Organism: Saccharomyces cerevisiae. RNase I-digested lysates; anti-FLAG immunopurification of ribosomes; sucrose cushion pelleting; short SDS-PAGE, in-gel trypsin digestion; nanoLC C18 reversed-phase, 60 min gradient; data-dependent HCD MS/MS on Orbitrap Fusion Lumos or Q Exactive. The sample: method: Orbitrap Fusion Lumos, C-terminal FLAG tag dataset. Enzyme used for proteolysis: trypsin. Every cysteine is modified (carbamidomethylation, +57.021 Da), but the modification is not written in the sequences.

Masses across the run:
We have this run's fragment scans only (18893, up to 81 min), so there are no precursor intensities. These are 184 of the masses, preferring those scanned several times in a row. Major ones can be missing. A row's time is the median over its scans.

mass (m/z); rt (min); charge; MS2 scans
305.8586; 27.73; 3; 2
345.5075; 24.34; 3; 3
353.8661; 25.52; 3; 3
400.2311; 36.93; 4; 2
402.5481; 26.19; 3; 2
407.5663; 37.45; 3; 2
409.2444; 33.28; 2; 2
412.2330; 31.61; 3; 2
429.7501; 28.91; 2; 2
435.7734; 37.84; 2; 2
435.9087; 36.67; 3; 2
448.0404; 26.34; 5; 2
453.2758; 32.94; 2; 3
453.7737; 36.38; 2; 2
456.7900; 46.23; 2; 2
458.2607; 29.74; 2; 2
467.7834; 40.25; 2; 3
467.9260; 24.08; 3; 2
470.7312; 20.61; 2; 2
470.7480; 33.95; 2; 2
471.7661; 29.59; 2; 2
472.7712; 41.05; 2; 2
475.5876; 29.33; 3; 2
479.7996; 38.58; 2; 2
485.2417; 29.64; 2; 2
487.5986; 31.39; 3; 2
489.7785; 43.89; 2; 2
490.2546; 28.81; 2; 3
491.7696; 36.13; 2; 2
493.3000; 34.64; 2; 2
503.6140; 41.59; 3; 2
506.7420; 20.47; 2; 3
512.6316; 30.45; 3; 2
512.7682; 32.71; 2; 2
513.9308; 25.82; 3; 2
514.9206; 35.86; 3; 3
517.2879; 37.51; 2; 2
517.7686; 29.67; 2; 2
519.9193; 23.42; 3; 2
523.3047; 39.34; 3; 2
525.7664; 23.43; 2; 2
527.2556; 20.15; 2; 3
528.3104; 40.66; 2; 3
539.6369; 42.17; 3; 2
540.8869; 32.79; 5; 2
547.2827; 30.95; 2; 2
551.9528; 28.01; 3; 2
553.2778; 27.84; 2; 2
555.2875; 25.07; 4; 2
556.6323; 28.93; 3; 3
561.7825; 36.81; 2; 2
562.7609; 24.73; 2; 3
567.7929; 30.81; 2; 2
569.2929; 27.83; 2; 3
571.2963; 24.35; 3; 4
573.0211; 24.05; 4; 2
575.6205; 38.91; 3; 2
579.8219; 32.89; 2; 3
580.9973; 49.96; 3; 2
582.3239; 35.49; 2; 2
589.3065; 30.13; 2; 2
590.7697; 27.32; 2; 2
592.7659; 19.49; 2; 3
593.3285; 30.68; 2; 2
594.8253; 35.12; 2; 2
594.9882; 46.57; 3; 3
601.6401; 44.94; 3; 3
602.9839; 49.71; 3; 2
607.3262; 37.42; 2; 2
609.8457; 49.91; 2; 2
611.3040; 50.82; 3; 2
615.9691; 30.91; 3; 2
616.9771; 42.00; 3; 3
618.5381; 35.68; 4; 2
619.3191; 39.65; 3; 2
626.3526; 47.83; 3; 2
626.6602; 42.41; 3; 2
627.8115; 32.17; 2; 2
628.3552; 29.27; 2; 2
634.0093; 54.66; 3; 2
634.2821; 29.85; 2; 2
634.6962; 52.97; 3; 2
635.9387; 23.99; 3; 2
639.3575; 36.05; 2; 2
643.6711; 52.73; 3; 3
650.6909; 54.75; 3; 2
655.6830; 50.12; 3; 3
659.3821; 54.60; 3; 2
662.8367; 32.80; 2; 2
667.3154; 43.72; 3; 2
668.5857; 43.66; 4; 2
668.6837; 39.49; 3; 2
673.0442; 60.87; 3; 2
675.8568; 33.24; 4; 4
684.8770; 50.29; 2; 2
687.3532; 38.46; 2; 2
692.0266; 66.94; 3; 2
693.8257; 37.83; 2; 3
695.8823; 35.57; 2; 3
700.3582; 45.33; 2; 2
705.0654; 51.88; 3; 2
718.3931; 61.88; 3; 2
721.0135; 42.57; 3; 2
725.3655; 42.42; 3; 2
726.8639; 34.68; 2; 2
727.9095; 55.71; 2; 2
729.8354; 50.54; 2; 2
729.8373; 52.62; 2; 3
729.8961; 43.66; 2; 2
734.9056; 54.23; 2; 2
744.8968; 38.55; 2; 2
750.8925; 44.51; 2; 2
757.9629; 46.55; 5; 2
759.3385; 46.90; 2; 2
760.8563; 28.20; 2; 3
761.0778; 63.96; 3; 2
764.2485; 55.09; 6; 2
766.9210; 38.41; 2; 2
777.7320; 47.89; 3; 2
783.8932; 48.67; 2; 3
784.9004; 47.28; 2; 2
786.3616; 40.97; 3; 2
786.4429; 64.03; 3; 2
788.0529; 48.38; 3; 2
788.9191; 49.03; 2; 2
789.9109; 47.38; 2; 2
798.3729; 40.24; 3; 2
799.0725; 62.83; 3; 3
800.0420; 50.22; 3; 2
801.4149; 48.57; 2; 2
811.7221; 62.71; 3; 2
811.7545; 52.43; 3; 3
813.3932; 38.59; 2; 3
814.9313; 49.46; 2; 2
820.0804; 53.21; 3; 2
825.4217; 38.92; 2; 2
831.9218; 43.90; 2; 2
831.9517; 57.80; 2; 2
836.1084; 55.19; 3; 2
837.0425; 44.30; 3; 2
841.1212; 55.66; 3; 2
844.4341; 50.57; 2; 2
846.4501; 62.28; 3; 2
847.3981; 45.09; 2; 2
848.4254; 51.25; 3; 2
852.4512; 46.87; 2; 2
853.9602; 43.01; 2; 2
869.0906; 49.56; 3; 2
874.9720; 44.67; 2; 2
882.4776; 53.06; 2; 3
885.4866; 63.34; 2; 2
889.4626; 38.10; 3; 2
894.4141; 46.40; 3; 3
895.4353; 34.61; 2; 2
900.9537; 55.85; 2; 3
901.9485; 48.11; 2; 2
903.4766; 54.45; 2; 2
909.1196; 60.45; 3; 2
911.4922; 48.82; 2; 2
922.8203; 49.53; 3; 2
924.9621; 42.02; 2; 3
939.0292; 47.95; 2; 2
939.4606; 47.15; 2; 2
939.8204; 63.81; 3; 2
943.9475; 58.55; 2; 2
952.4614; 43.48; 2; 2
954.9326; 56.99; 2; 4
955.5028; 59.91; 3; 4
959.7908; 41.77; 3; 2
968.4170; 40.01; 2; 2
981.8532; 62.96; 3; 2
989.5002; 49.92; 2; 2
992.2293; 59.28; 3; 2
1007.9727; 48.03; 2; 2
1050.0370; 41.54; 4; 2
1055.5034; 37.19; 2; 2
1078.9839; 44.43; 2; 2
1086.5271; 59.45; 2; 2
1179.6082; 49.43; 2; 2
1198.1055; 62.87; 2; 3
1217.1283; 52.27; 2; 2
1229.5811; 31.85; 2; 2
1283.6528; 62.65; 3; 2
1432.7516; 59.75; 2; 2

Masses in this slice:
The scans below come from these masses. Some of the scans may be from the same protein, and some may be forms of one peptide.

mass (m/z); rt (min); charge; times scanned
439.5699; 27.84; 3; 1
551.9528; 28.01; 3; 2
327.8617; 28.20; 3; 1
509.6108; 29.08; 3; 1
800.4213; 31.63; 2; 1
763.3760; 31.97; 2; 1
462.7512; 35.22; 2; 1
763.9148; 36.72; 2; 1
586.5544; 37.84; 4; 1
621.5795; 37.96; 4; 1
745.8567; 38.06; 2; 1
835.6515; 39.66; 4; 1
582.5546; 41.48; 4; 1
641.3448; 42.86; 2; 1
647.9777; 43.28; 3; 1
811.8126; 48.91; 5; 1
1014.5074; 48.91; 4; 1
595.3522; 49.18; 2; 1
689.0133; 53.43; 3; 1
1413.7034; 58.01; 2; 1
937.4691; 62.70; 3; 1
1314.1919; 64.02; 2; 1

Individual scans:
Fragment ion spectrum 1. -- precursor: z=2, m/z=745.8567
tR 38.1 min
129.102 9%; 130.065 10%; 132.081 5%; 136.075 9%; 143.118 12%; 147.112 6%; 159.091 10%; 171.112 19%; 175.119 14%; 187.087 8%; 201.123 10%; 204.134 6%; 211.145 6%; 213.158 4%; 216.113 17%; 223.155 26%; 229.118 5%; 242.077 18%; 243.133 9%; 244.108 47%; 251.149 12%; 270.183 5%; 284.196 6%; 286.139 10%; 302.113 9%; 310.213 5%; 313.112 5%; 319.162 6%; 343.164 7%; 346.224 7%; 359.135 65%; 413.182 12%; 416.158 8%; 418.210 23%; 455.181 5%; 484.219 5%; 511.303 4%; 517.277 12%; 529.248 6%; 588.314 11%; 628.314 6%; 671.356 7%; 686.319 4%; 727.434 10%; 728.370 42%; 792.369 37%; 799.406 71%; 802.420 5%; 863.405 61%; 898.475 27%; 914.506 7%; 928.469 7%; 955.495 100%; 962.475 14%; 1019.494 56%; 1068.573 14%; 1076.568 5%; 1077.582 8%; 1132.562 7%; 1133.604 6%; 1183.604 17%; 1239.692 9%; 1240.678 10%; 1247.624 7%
Peptide call: GWDIGVAGM(ox)AVGGER, probability 0.85
Protein: FK506-binding protein 4 (FPR4, Q06205)
Peaks accounted for: 955.495 y11-CH4SO; 799.406 y9-CH4SO; 359.135 b3; 863.405 y9; 1019.494 y11; 244.108 b2; 728.370 y8-CH4SO; 792.369 y8; 898.475 y10-CH4SO; 418.210 y4; 216.113 a2; 1183.604 y13-CH4SO; 962.475 y10; 175.119 y1; 517.277 y5; 588.314 y6; 159.091 imm(W); 286.139 internal DIG; 1132.562 y12; 1247.624 y13; 343.164 internal VGGE; 628.314 b6; 529.248 b5; 270.183 internal IGV
Likely also present: AVLEYGEPIVVDGK, charge 2, m/z 744.90; its peaks: 147.112 y1; 171.112 b2; 204.134 y2; 284.196 b3; 319.162 y3; 727.434 y7; 1076.568 y10

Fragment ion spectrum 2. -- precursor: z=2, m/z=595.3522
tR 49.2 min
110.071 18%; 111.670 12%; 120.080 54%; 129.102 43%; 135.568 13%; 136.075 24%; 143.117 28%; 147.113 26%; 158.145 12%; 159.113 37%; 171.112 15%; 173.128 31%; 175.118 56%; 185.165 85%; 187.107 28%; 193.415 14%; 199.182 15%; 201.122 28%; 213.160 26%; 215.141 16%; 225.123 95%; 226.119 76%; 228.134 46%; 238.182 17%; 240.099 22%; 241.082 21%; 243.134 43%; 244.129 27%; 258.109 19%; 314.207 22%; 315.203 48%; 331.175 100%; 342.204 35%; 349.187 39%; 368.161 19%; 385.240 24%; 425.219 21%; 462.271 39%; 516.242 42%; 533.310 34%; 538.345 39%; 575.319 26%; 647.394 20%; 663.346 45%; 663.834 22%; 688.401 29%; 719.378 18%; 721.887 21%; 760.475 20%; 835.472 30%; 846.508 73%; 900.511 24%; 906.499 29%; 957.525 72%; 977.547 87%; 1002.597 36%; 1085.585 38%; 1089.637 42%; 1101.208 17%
Peptide call: LVAAFIASLER, probability 0.99
Protein: Condensin complex subunit 3 (YCG1, Q06680)
Peaks accounted for: 977.547 y9; 185.165 a2; 175.118 y1; 120.080 imm(F); 835.472 y7; 906.499 y8; 688.401 y6; 213.160 b2; 575.319 y5

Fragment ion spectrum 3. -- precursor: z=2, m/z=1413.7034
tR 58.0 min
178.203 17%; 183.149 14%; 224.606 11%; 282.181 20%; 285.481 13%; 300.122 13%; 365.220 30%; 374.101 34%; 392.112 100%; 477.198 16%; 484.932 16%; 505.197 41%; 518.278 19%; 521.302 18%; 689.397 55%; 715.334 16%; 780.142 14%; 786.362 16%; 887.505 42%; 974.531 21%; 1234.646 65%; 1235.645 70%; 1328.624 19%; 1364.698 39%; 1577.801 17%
Peptide call: (ac)-SDM(ox)LPLATYSLNVEPYSPTPALNFK, probability 0.90
Protein: FK506-binding protein 4 (FPR4, Q06205)
Peaks accounted for: 392.112 b3; 1235.645 y11 M+1; 1234.646 y11; 689.397 y6; 887.505 y8; 505.197 b4; 374.101 b3-H2O; 974.531 y9; 282.181 internal PLA; 477.198 a4; 715.334 b6

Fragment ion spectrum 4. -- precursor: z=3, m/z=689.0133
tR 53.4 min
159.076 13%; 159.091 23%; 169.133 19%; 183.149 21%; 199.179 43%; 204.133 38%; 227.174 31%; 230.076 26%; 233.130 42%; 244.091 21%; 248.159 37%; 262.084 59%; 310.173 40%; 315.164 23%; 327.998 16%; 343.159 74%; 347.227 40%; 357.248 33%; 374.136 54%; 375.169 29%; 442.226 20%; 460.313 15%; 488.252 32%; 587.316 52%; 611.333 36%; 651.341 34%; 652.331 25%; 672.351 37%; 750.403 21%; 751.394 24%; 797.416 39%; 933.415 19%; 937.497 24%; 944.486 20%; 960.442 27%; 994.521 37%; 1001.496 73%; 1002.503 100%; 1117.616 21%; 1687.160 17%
Peptide call: ILSASYDNSIGFWSTIYK, probability 0.90
Protein: Ribosome biogenesis protein YTM1 (YTM1, Q12024)
Peaks accounted for: 1001.496 y8; 199.179 a2; 310.173 y2; 797.416 y6; 611.333 y5; 227.174 b2; 315.164 internal NSI; 159.091 imm(W); 944.486 y7; 933.415 b9-H2O

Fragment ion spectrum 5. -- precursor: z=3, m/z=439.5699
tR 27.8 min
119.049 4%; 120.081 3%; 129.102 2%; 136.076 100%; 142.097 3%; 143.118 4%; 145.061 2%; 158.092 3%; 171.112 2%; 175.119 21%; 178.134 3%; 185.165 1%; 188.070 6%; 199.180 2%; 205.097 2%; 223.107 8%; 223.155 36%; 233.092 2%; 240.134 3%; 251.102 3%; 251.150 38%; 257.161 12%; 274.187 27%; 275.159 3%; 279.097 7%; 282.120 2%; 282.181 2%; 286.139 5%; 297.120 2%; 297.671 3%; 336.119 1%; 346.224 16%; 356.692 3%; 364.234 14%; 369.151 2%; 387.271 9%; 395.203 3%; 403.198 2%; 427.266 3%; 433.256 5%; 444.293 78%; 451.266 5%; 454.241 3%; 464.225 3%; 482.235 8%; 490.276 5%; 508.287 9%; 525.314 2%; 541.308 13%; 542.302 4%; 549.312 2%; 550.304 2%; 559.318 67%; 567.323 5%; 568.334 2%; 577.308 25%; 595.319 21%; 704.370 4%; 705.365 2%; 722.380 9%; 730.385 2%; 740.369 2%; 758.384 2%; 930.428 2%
Peptide call: HIISGSYDGIVR, probability 0.99
Protein: Ribosome biogenesis protein YTM1 (YTM1, Q12024)
Peaks accounted for: 136.076 imm(Y); 444.293 y4; 559.318 y5; 251.150 b2; 223.155 a2; 274.187 y2; 577.308 b6-H2O; 595.319 b6; 175.119 y1; 346.224 b3-H2O; 364.234 b3; 541.308 y5-H2O; 257.161 y2-NH3; 508.287 b5; 722.380 y6; 387.271 y3; 223.107 internal SY-CO; 279.097 internal YD; 286.139 internal DGI; 490.276 b5-H2O; 567.323 a6; 433.256 b4-H2O; 451.266 b4; 704.370 y6-H2O; 143.118 internal GI-CO; 251.102 internal SY; 158.092 y1-NH3; 427.266 y4-NH3; 740.369 b7-H2O; 171.112 internal GI; 233.092 internal SY-H2O; 730.385 a7; 758.384 b7; 145.061 internal SG; 930.428 b9; 336.119 internal YDG

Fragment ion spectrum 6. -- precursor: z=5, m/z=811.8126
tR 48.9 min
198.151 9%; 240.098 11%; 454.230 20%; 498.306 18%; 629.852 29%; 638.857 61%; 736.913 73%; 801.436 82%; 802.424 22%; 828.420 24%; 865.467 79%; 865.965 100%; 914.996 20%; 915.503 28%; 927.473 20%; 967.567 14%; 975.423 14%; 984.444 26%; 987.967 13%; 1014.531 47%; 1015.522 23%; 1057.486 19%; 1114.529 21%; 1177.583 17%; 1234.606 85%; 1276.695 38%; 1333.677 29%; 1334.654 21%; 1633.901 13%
Peptide call: RAPLSLLESHTAPVEQVIFDSTDNTVGYSVSQDHTIK, probability 0.90
Protein: Ribosome biogenesis protein YTM1 (YTM1, Q12024)
Peaks accounted for: 865.965 b16^2+ M+1; 1234.606 y11; 801.436 b15^2+; 865.467 b16^2+; 736.913 b14^2+; 638.857 b12^2+; 1014.531 y9; 1276.695 b12; 629.852 b12-H2O^2+; 1333.677 y12; 915.503 b17^2+ M+1; 828.420 y7; 454.230 internal PVEQ; 914.996 b17^2+; 1057.486 y19^2+; 498.306 y4; 1177.583 y10; 967.567 b9

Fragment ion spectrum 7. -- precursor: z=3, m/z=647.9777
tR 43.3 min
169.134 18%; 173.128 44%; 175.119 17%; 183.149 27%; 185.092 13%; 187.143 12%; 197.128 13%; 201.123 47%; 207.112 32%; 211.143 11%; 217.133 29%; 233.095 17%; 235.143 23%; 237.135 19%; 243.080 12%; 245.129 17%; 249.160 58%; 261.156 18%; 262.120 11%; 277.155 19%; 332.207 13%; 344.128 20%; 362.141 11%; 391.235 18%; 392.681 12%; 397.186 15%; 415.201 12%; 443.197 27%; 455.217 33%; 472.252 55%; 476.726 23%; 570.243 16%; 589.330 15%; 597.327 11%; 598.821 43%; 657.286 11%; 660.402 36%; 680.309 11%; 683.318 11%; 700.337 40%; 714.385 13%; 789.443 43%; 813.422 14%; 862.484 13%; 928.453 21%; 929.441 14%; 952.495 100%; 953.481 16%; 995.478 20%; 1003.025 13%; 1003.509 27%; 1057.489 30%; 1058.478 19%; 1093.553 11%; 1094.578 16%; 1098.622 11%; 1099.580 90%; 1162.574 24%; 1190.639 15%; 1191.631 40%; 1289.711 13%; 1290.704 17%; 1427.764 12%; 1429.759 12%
Peptide call: EMTVVDPLEDINNPNNK, probability 0.90
Protein: Ribosome biogenesis protein YTM1 (YTM1, Q12024)
Peaks accounted for: 472.252 y4; 700.337 y6; 455.217 internal DPLE; 1057.489 y9; 443.197 b4-H2O; 928.453 y8; 344.128 b3-H2O; 261.156 y2; 233.095 a2; 813.422 y7; 243.080 b2-H2O; 362.141 b3; 683.318 y6-NH3; 657.286 b6-H2O

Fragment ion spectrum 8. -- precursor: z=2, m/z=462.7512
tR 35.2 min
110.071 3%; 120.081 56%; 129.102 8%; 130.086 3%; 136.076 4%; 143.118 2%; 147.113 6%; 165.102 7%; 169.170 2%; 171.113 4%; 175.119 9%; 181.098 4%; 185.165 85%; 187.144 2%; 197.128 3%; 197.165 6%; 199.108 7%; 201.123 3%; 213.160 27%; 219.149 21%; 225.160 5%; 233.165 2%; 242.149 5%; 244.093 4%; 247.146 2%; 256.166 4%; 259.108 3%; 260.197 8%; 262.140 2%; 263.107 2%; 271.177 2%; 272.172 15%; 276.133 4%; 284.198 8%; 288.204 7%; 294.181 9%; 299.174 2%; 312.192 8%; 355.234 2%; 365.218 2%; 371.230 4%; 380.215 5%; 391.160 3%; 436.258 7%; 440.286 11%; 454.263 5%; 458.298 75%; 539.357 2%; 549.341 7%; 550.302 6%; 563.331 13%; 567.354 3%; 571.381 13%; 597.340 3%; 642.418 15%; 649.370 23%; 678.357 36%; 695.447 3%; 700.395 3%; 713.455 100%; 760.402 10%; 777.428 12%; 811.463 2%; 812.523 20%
Peptide call: FVDQFIR, probability 0.99
Protein: Condensin complex subunit 3 (YCG1, Q06680)
Peaks accounted for: 120.081 imm(F); 678.357 y5; 219.149 a2; 563.331 y4; 777.428 y6; 760.402 y6-NH3; 175.119 y1; 288.204 y2; 380.215 y6-H2O^2+; 391.160 internal DQF; 271.177 y2-NH3; 247.146 b2

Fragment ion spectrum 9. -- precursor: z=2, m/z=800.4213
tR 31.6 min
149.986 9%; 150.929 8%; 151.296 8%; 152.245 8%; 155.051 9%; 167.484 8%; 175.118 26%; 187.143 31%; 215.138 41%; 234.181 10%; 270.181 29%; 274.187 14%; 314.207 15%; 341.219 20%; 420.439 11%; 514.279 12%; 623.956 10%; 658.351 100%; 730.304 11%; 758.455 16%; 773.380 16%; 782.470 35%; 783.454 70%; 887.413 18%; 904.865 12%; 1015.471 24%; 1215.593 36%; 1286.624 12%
Peptide call: TLVASIQNDPSAEVR, probability 0.99
Protein: Condensin complex subunit 3 (YCG1, Q06680)
Peaks accounted for: 658.351 y6; 215.138 b2; 1215.593 y11; 187.143 a2; 175.118 y1; 1015.471 y9; 887.413 y8; 773.380 y7; 314.207 b3; 274.187 y2; 1286.624 y12

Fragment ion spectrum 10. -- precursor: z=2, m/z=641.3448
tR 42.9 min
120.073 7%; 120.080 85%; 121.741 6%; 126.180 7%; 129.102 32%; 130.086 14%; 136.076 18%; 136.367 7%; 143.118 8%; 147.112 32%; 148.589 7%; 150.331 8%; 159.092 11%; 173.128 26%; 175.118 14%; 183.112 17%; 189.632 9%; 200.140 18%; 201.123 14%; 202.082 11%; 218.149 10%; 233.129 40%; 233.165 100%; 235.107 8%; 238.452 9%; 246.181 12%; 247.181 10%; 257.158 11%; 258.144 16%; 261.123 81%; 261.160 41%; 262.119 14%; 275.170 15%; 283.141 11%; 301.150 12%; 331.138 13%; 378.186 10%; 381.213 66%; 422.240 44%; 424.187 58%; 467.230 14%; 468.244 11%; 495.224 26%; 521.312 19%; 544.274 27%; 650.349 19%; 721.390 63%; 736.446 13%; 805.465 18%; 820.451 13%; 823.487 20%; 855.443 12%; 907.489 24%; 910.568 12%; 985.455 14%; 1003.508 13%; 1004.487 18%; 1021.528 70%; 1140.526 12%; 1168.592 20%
Peptide call: IFNSVAEVFQK, probability 0.99
Protein: Condensin complex subunit 3 (YCG1, Q06680)
Peaks accounted for: 233.165 a2; 120.080 imm(F); 1021.528 y9; 721.390 y6; 422.240 y3; 261.160 b2; 129.102 y1-H2O; 147.112 y1; 544.274 b5-NH3; 907.489 y8; 1168.592 y10; 521.312 y4; 650.349 y5; 1004.487 y9-NH3; 258.144 y2-NH3; 275.170 y2; 130.086 y1-NH3; 262.119 internal FN; 820.451 y7; 1003.508 y9-H2O; 301.150 internal NSV; 202.082 internal NS; 257.158 y2-H2O; 283.141 internal NSV-H2O

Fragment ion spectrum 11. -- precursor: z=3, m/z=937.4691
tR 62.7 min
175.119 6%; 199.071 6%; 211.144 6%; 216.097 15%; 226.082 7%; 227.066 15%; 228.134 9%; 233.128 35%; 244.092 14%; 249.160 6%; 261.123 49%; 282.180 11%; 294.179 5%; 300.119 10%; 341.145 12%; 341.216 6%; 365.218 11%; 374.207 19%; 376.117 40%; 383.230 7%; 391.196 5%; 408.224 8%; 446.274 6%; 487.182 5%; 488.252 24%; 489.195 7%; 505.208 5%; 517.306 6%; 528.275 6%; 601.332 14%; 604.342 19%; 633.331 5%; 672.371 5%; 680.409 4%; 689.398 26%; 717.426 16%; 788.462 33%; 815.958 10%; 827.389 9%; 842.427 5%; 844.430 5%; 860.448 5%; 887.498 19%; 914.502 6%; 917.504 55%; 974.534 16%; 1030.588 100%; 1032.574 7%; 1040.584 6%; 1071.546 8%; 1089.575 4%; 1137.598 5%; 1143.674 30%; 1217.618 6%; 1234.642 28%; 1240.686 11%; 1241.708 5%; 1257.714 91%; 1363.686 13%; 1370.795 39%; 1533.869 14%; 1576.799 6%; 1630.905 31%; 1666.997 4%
Against scan 3, the neutral mass is about 16.01 Da lighter. Shared peaks include scan 3's y6, y8, y9 and y11. Shifted by that mass: that scan's b4 to 489.195.
Peptide call: (ac)-SDMLPLATYSLNVEPYSPTPALNFK, probability 0.90
Protein: FK506-binding protein 4 (FPR4, Q06205)
Peaks accounted for: 376.117 b3; 1234.642 y11; 689.398 y6; 887.498 y8; 974.534 y9; 227.066 b2-H2O; 1363.686 y12; 282.180 internal PLA; 408.224 y3; 383.230 internal PLAT; 489.195 b4; 1217.618 y11-NH3; 1576.799 y14; 1137.598 y10; 391.196 y3-NH3; 672.371 y6-NH3; 294.179 y2
Likely also present: NEPYINILEALSATGLR, charge 2, m/z 937.51; its peaks: 175.119 y1; 244.092 b2; 341.145 b3; 446.274 y4; 517.306 y5; 604.342 y6; 717.426 y7; 788.462 y8; 917.504 y9; 1030.588 y10; 1143.674 y11; 1257.714 y12; 1370.795 y13; 1533.869 y14; 1630.905 y15

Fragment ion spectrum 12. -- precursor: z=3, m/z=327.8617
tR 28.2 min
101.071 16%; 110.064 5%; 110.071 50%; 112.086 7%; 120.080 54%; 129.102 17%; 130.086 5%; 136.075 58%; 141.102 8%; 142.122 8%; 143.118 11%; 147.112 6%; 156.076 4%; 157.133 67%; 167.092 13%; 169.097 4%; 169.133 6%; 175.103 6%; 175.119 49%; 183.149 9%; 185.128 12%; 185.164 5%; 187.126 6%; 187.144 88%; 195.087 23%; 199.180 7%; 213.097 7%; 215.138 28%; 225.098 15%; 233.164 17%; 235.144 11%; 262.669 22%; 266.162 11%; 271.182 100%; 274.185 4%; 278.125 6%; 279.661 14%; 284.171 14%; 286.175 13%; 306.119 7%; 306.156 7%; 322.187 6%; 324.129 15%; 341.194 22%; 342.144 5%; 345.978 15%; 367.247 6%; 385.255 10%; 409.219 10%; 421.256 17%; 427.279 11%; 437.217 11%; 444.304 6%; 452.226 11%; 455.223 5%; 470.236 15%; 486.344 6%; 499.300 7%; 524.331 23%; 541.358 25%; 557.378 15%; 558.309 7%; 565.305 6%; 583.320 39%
Peptide call: TLAILEGHK, probability 0.99
Protein: Ribosome biogenesis protein YTM1 (YTM1, Q12024)
Peaks accounted for: 187.144 a2; 110.071 imm(H); 583.320 y5; 215.138 b2; 341.194 y3; 129.102 y1-H2O; 324.129 internal EGH; 470.236 y4; 284.171 y2; 286.175 b3; 266.162 y2-H2O; 452.226 y4-H2O; 437.217 internal LEGH; 306.119 internal EGH-H2O; 322.187 parent-NH3^3+; 147.112 y1; 565.305 y5-H2O; 130.086 y1-NH3

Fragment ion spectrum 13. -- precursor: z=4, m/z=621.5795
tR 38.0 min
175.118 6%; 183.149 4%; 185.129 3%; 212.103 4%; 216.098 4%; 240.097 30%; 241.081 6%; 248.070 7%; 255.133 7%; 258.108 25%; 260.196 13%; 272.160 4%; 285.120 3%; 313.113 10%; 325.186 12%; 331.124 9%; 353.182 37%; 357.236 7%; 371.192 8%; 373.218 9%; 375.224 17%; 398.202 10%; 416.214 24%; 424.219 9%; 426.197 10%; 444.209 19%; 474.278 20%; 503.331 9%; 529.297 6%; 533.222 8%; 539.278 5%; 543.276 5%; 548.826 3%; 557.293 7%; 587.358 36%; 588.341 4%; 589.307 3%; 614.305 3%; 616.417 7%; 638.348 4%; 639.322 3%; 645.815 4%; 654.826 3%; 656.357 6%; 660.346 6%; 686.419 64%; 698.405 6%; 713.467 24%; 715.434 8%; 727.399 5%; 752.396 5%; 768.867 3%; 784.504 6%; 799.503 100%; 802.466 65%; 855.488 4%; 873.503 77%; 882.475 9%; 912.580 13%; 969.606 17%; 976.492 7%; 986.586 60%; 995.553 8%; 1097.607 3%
Peptide call: EKDELLHVQDTPMYAPISLKR, probability 0.90
Protein: Ribosome biogenesis protein YTM1 (YTM1, Q12024)
Peaks accounted for: 713.467 y6; 474.278 y8^2+; 503.331 y4; 424.219 b7-H2O^2+; 557.293 y19^4+; 357.236 y6^2+; 616.417 y5; 784.504 y7; 175.118 y1; 588.341 y10^2+; 645.815 b11-H2O^2+; 654.826 b11^2+; 768.867 b13^2+

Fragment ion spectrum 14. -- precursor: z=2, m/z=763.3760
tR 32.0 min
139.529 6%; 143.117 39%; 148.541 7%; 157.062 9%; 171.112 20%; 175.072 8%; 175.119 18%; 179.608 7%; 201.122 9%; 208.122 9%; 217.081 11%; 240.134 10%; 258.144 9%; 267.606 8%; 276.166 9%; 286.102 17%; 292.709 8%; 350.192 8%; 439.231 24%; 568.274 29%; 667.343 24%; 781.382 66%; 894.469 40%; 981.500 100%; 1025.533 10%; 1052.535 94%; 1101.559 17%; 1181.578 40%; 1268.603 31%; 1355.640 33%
Peptide call: GLSSEASLNVEYTR, probability 0.99
Protein: Ribosome biogenesis protein YTM1 (YTM1, Q12024)
Peaks accounted for: 981.500 y8; 1052.535 y9; 781.382 y6; 894.469 y7; 1181.578 y10; 143.117 a2; 1355.640 y12; 1268.603 y11; 568.274 y4; 439.231 y3; 667.343 y5; 171.112 b2; 175.119 y1; 217.081 internal SE; 240.134 b3-H2O; 258.144 b3; 276.166 y2; 157.062 internal SS-H2O; 201.122 internal LS; 175.072 internal SS

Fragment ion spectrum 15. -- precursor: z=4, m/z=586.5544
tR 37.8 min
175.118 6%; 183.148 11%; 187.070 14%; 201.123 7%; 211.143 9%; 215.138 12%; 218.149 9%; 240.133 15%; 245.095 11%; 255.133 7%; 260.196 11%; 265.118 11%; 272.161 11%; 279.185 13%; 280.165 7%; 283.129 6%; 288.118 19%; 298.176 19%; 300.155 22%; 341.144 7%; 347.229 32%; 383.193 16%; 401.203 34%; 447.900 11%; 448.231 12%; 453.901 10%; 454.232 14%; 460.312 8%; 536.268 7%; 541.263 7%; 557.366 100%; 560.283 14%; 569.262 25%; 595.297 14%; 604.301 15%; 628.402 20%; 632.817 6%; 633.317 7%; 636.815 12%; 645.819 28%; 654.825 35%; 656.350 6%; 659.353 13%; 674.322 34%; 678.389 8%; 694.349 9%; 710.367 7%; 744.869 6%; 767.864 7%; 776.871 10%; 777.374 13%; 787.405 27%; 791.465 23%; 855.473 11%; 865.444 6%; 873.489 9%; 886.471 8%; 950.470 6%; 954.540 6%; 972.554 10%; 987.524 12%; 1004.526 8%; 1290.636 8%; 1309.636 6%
Peptide call: EKDELLHVQDTPM(ox)YAPISLK, probability 0.90
Protein: Ribosome biogenesis protein YTM1 (YTM1, Q12024)
Peaks accounted for: 557.366 y5; 654.825 b11^2+; 347.229 y3; 645.819 b11-H2O^2+; 791.465 y7; 628.402 y6; 298.176 internal PIS; 240.133 b2-H2O; 604.301 b10^2+; 595.297 b10-H2O^2+; 279.185 y5^2+; 777.374 b13^2+ M+1; 245.095 internal PM(ox); 183.148 internal PI-CO; 260.196 y2; 776.871 b13^2+; 211.143 internal PI; 694.349 b12-H2O^2+; 460.312 y4; 1290.636 b11-H2O; 280.165 internal PIS-H2O; 710.367 b6-H2O; 767.864 b13-H2O^2+; 201.123 internal IS; 865.444 b7

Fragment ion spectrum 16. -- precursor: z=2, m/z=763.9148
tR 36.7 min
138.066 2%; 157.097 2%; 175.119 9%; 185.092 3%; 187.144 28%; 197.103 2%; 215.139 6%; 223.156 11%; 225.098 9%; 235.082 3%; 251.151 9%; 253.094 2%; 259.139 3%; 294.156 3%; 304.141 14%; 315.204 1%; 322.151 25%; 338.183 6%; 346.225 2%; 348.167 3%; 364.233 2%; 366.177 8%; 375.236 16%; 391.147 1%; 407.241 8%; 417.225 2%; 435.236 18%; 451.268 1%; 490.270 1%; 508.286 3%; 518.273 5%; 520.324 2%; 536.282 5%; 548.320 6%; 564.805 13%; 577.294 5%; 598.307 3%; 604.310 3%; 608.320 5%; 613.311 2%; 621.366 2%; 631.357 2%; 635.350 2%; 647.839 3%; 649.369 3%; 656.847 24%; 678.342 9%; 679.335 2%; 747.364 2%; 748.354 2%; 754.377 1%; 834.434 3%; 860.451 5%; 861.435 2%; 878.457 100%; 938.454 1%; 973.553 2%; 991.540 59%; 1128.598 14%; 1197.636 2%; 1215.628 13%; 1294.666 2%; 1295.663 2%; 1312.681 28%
Peptide call: ITSPHIQFSRGQR, probability 0.60; or ITPSHIQFSRGQR, probability 0.30
Protein: Protein SIA1 (SIA1, Q12212), if the peptide is right
Fragments explained for the leading candidate: 878.457 y7; 991.540 y8; 187.144 a2; 1312.681 y11; 322.151 internal SPH; 656.847 y11^2+; 435.236 internal SPHI; 304.141 internal SPH-H2O; 1128.598 y9; 564.805 y9^2+; 223.156 internal HI-CO; 175.119 y1; 251.151 internal HI; 215.139 b2; 518.273 b5-H2O; 860.451 y7-H2O; 536.282 b5; 185.092 internal SP; 649.369 b6; 647.839 y11-H2O^2+; 604.310 b11-NH3^2+; 508.286 a5; 631.357 b6-H2O; 861.435 y7-NH3; 1295.663 y11-NH3; 157.097 internal SP-CO; 1294.666 y11-H2O

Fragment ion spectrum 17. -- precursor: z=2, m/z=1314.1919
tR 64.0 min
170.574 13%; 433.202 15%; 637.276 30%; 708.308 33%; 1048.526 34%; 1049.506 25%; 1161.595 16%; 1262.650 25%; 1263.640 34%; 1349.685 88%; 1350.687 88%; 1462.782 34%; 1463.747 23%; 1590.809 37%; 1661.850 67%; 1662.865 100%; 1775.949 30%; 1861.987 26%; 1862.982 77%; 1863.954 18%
Peptide call: TTSYSLLSIAQLSTLNLLACGSSAR, probability 0.90
Protein: Ribosome biogenesis protein YTM1 (YTM1, Q12024)
Peaks accounted for: 1662.865 y16 M+1; 1350.687 y13 M+1; 1349.685 y13; 1661.850 y16; 1590.809 y15; 1263.640 y24^2+; 1462.782 y14; 1048.526 y10; 708.308 y7; 637.276 y6; 1861.987 y18; 1262.650 y12; 1161.595 y11

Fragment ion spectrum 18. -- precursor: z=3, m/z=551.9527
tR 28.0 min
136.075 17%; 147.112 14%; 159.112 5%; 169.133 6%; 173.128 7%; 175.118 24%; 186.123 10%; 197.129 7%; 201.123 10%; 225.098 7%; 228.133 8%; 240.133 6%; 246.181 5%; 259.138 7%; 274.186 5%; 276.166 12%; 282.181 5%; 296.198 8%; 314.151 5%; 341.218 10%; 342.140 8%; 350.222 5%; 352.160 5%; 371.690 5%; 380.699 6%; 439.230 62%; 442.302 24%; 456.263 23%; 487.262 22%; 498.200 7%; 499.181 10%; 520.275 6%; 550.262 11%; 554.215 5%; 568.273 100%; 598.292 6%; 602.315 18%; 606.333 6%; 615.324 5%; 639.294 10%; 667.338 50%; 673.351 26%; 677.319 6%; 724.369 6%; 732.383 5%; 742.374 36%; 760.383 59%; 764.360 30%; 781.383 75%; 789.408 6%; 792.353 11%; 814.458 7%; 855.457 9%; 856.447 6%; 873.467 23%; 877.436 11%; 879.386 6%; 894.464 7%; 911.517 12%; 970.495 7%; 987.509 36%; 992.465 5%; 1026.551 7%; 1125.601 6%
Relative to scan 14, this peptide measures about 128.10 Da heavier. Shared peaks include scan 14's y1, y2, y3, y4, y5, y6 and y7.
Peptide call: KGLSSEASLNVEYTR, probability 0.99
Protein: Ribosome biogenesis protein YTM1 (YTM1, Q12024)
Peaks accounted for: 568.273 y4; 781.383 y6; 439.230 y3; 760.383 b8; 667.338 y5; 742.374 b8-H2O; 987.509 b10; 764.360 y6-NH3; 673.351 b7; 175.118 y1; 873.467 b9; 602.315 b6; 136.075 imm(Y); 276.166 y2; 877.436 y7-NH3; 550.262 y4-H2O; 186.123 b2; 201.123 internal LS; 855.457 b9-H2O; 228.133 b5-H2O^2+; 259.138 y2-NH3; 894.464 y7; 173.128 internal LS-CO; 856.447 b9-NH3; 380.699 b8^2+; 732.383 a8; 282.181 b3-NH3; 371.690 b8-H2O^2+

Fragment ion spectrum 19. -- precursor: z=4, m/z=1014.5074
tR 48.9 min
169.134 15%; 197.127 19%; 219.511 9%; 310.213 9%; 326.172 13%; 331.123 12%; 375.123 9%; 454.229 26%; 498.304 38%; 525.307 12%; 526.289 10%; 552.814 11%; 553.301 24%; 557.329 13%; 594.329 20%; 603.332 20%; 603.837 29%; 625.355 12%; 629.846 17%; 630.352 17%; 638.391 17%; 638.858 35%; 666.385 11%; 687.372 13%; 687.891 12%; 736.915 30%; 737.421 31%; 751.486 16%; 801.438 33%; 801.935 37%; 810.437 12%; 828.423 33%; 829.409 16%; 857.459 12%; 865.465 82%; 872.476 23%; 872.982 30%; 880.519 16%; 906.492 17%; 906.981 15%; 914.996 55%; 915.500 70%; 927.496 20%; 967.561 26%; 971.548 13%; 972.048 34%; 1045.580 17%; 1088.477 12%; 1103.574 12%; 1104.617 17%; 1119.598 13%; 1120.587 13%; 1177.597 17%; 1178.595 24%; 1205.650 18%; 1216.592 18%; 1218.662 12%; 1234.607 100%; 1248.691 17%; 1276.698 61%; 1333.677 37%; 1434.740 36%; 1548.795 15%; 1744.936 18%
Same neutral mass as scan 6, at another charge and at about the same time. The peaks in common include scan 6's b15^2+, b16^2+, b17^2+, y4, y7, y10, y11 and y12.
Peptide call: RAPLSLLESHTAPVEQVIFDSTDNTVGYSVSQDHTIK, probability 0.90
Protein: Ribosome biogenesis protein YTM1 (YTM1, Q12024)
Peaks accounted for: 1234.607 y11; 865.465 b16^2+; 915.500 b17^2+ M+1; 1276.698 b12; 914.996 b17^2+; 498.304 y4; 1333.677 y12; 801.935 b15^2+ M+1; 1434.740 y13; 638.858 b12^2+; 828.423 y7; 801.438 b15^2+; 737.421 b14^2+ M+1; 736.915 b14^2+; 603.837 b11^2+ M+1; 454.229 internal PVEQ; 967.561 b9; 553.301 internal PVEQV; 1178.595 y10 M+1; 927.496 y8; 603.332 b11^2+; 594.329 b11-H2O^2+; 197.127 internal PV; 1205.650 b11; 1216.592 y11-H2O; 906.492 b17-NH3^2+; 630.352 b12-NH3^2+; 629.846 b12-H2O^2+; 638.391 b6; 1104.617 b10; 1177.597 y10; 880.519 b8; 751.486 b7; 169.134 internal PV-CO; 1548.795 y14; 971.548 b18^2+; 687.372 b13^2+; 326.172 internal PVE; 331.123 internal TDN; 525.307 b5; 552.814 b10^2+; 666.385 internal PVEQVI

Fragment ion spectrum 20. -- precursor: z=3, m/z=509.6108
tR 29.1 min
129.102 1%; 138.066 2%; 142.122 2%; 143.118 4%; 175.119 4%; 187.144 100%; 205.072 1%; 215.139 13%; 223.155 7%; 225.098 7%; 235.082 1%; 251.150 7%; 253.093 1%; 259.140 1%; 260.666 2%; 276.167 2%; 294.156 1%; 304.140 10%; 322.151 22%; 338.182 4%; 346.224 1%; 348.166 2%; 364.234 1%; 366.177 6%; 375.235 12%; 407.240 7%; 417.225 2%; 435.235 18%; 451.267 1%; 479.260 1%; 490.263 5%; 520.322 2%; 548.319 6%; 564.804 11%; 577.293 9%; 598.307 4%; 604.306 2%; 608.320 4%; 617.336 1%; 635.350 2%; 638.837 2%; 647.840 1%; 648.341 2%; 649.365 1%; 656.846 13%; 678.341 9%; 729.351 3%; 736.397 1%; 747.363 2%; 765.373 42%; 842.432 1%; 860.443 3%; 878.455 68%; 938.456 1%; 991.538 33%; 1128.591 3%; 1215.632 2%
Peptide call: ITSPHIQFSRGQR, probability 0.85
Protein: Protein SIA1 (SIA1, Q12212)
Peaks accounted for: 187.144 a2; 878.455 y7; 991.538 y8; 322.151 internal SPH; 435.235 internal SPHI; 215.139 b2; 656.846 y11^2+; 564.804 y9^2+; 304.140 internal SPH-H2O; 223.155 internal HI-CO; 251.150 internal HI; 175.119 y1; 1128.591 y9; 860.443 y7-H2O; 648.341 y11-H2O^2+ M+1; 649.365 b6; 647.840 y11-H2O^2+

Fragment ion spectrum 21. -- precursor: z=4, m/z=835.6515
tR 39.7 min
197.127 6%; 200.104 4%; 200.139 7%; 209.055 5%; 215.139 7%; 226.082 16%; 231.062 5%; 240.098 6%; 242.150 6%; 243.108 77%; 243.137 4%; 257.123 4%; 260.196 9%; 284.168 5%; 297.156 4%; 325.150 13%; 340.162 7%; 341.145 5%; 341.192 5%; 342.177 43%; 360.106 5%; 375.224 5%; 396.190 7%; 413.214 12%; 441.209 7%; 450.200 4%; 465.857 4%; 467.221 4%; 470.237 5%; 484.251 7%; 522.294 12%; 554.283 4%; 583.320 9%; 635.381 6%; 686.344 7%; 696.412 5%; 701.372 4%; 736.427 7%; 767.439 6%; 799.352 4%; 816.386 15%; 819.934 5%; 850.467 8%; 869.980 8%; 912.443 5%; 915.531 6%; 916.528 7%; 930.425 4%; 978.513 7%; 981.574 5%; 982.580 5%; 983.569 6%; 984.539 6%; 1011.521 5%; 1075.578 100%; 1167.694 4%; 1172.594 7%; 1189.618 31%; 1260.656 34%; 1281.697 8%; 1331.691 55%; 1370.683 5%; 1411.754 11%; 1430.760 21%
Against scan 12, the neutral mass is about 2358.01 Da heavier. The peaks in common include scan 12's y2, y3, y4 and y5.
Peptide call: LTSQQQAQEDDDDEVNIEDGKTLAILEGHK, probability 0.90
Protein: Ribosome biogenesis protein YTM1 (YTM1, Q12024)
Peaks accounted for: 583.320 y5; 1281.697 y12; 215.139 b2; 686.344 b6; 197.127 b2-H2O; 767.439 y7; 982.580 y9 M+1; 341.192 y3; 981.574 y9; 284.168 y2; 375.224 y7-H2O^2+; 470.237 y4; 696.412 y6

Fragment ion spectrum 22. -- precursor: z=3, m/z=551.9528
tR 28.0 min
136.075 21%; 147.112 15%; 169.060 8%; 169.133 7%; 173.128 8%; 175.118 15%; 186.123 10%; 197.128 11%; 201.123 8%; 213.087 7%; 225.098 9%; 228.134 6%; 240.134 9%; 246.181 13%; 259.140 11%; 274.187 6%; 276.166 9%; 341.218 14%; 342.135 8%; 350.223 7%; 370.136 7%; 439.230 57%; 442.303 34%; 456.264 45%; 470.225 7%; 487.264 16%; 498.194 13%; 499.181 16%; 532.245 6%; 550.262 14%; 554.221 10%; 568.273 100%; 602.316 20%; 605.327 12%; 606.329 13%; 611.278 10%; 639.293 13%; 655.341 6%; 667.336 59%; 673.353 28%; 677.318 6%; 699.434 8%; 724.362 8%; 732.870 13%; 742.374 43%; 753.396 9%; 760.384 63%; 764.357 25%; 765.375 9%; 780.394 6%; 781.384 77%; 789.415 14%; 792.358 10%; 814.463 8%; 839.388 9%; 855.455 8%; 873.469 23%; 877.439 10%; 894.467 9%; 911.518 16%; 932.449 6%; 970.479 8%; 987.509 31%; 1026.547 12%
The same precursor as scan 18 and at about the same time. Shared peaks include scan 18's b10, y1, y2, y3, y4, y5, y6 and y7.
Peptide call: KGLSSEASLNVEYTR, probability 0.99
Protein: Ribosome biogenesis protein YTM1 (YTM1, Q12024)
Peaks accounted for: 568.273 y4; 781.384 y6; 760.384 b8; 667.336 y5; 439.230 y3; 742.374 b8-H2O; 987.509 b10; 673.353 b7; 764.357 y6-NH3; 873.469 b9; 136.075 imm(Y); 602.316 b6; 175.118 y1; 550.262 y4-H2O; 259.140 y2-NH3; 877.439 y7-NH3; 186.123 b2; 894.467 y7; 276.166 y2; 970.479 b10-NH3; 201.123 internal LS; 173.128 internal LS-CO; 855.455 b9-H2O; 655.341 b7-H2O; 228.134 b5-H2O^2+
Likely also present: QGSNELLDSHVDPDEKPVVK, charge 4, m/z 552.28; its peaks: 147.112 y1; 246.181 y2; 442.303 y4; 814.463 y7; 911.518 y8; 1026.547 y9

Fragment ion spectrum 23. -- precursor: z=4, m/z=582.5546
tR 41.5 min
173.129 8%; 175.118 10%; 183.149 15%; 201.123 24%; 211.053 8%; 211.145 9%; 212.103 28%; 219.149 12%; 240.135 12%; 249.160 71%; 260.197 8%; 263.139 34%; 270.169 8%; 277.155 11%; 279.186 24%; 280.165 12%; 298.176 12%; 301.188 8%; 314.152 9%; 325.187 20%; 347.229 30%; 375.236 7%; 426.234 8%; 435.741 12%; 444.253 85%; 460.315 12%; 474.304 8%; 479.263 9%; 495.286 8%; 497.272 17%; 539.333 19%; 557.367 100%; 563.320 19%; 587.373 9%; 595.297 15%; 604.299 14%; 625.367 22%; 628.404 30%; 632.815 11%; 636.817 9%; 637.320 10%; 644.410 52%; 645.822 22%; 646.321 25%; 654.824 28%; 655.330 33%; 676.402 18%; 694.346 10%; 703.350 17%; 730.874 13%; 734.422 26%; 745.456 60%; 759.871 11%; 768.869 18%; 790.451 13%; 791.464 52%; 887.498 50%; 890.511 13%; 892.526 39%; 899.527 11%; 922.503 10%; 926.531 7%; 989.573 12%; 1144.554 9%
Relative to scan 15, the neutral mass is about 16.00 Da lighter. The peaks in common include that scan's b11^2+, y2, y3, y4, y5, y5^2+, y6 and y7. Shifted by that mass, divided by the ion's charge: that scan's b13^2+ to 768.869.
Peptide call: EKDELLHVQDTPMYAPISLK, probability 0.90
Protein: Ribosome biogenesis protein YTM1 (YTM1, Q12024)
Peaks accounted for: 557.367 y5; 791.464 y7; 655.330 b11^2+ M+1; 347.229 y3; 628.404 y6; 654.824 b11^2+; 646.321 b11-NH3^2+; 279.186 y5^2+; 645.822 b11-H2O^2+; 768.869 b13^2+; 703.350 b12^2+; 595.297 b10-H2O^2+; 604.299 b10^2+; 280.165 internal PIS-H2O; 240.135 b2-H2O; 298.176 internal PIS; 460.315 y4; 759.871 b13-H2O^2+; 922.503 y8; 694.346 b12-H2O^2+; 260.197 y2

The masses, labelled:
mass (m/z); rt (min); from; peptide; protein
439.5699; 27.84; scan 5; HIISGSYDGIVR; YTM1
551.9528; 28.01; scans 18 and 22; KGLSSEASLNVEYTR; YTM1
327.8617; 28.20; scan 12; TLAILEGHK; YTM1
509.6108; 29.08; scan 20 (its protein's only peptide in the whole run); ITSPHIQFSRGQR; SIA1 (rests on one peptide)
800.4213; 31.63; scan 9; TLVASIQNDPSAEVR; YCG1
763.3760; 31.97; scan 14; GLSSEASLNVEYTR; YTM1
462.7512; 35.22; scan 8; FVDQFIR; YCG1
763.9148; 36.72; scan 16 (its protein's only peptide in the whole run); ITSPHIQFSRGQR (uncertain); SIA1, if the peptide is right (rests on one peptide)
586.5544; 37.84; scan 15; EKDELLHVQDTPM(ox)YAPISLK; YTM1
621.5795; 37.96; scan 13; EKDELLHVQDTPMYAPISLKR; YTM1
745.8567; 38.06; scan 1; GWDIGVAGM(ox)AVGGER; FPR4
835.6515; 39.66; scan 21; LTSQQQAQEDDDDEVNIEDGKTLAILEGHK; YTM1
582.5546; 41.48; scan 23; EKDELLHVQDTPMYAPISLK; YTM1
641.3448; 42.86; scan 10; IFNSVAEVFQK; YCG1
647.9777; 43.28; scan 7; EMTVVDPLEDINNPNNK; YTM1
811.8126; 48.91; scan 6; RAPLSLLESHTAPVEQVIFDSTDNTVGYSVSQDHTIK; YTM1
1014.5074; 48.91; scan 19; RAPLSLLESHTAPVEQVIFDSTDNTVGYSVSQDHTIK; YTM1
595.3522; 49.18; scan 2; LVAAFIASLER; YCG1
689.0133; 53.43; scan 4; ILSASYDNSIGFWSTIYK; YTM1
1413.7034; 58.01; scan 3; (ac)-SDM(ox)LPLATYSLNVEPYSPTPALNFK; FPR4
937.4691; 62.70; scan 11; (ac)-SDMLPLATYSLNVEPYSPTPALNFK; FPR4
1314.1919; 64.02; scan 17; TTSYSLLSIAQLSTLNLLACGSSAR; YTM1

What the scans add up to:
- Scans 1, 3 and 11: 2 peptides of FK506-binding protein 4 (FPR4, Q06205). These scans cover residues 2-26 and 344-358 of its 392 residues.
- Scans 2, 8, 9 and 10: 4 peptides of Condensin complex subunit 3 (YCG1, Q06680). These scans cover residues 13-23, 81-91, 114-120 and 209-223 of its 1035 residues.
- Scans 4, 5, 6, 7, 12, 13, 14, 15, 17, 18, 19, 21, 22 and 23: 11 peptides of Ribosome biogenesis protein YTM1 (YTM1, Q12024). These scans cover residues 16-36, 75-89, 117-128, 179-208, 222-256, 277-313 and 327-351 of its 460 residues.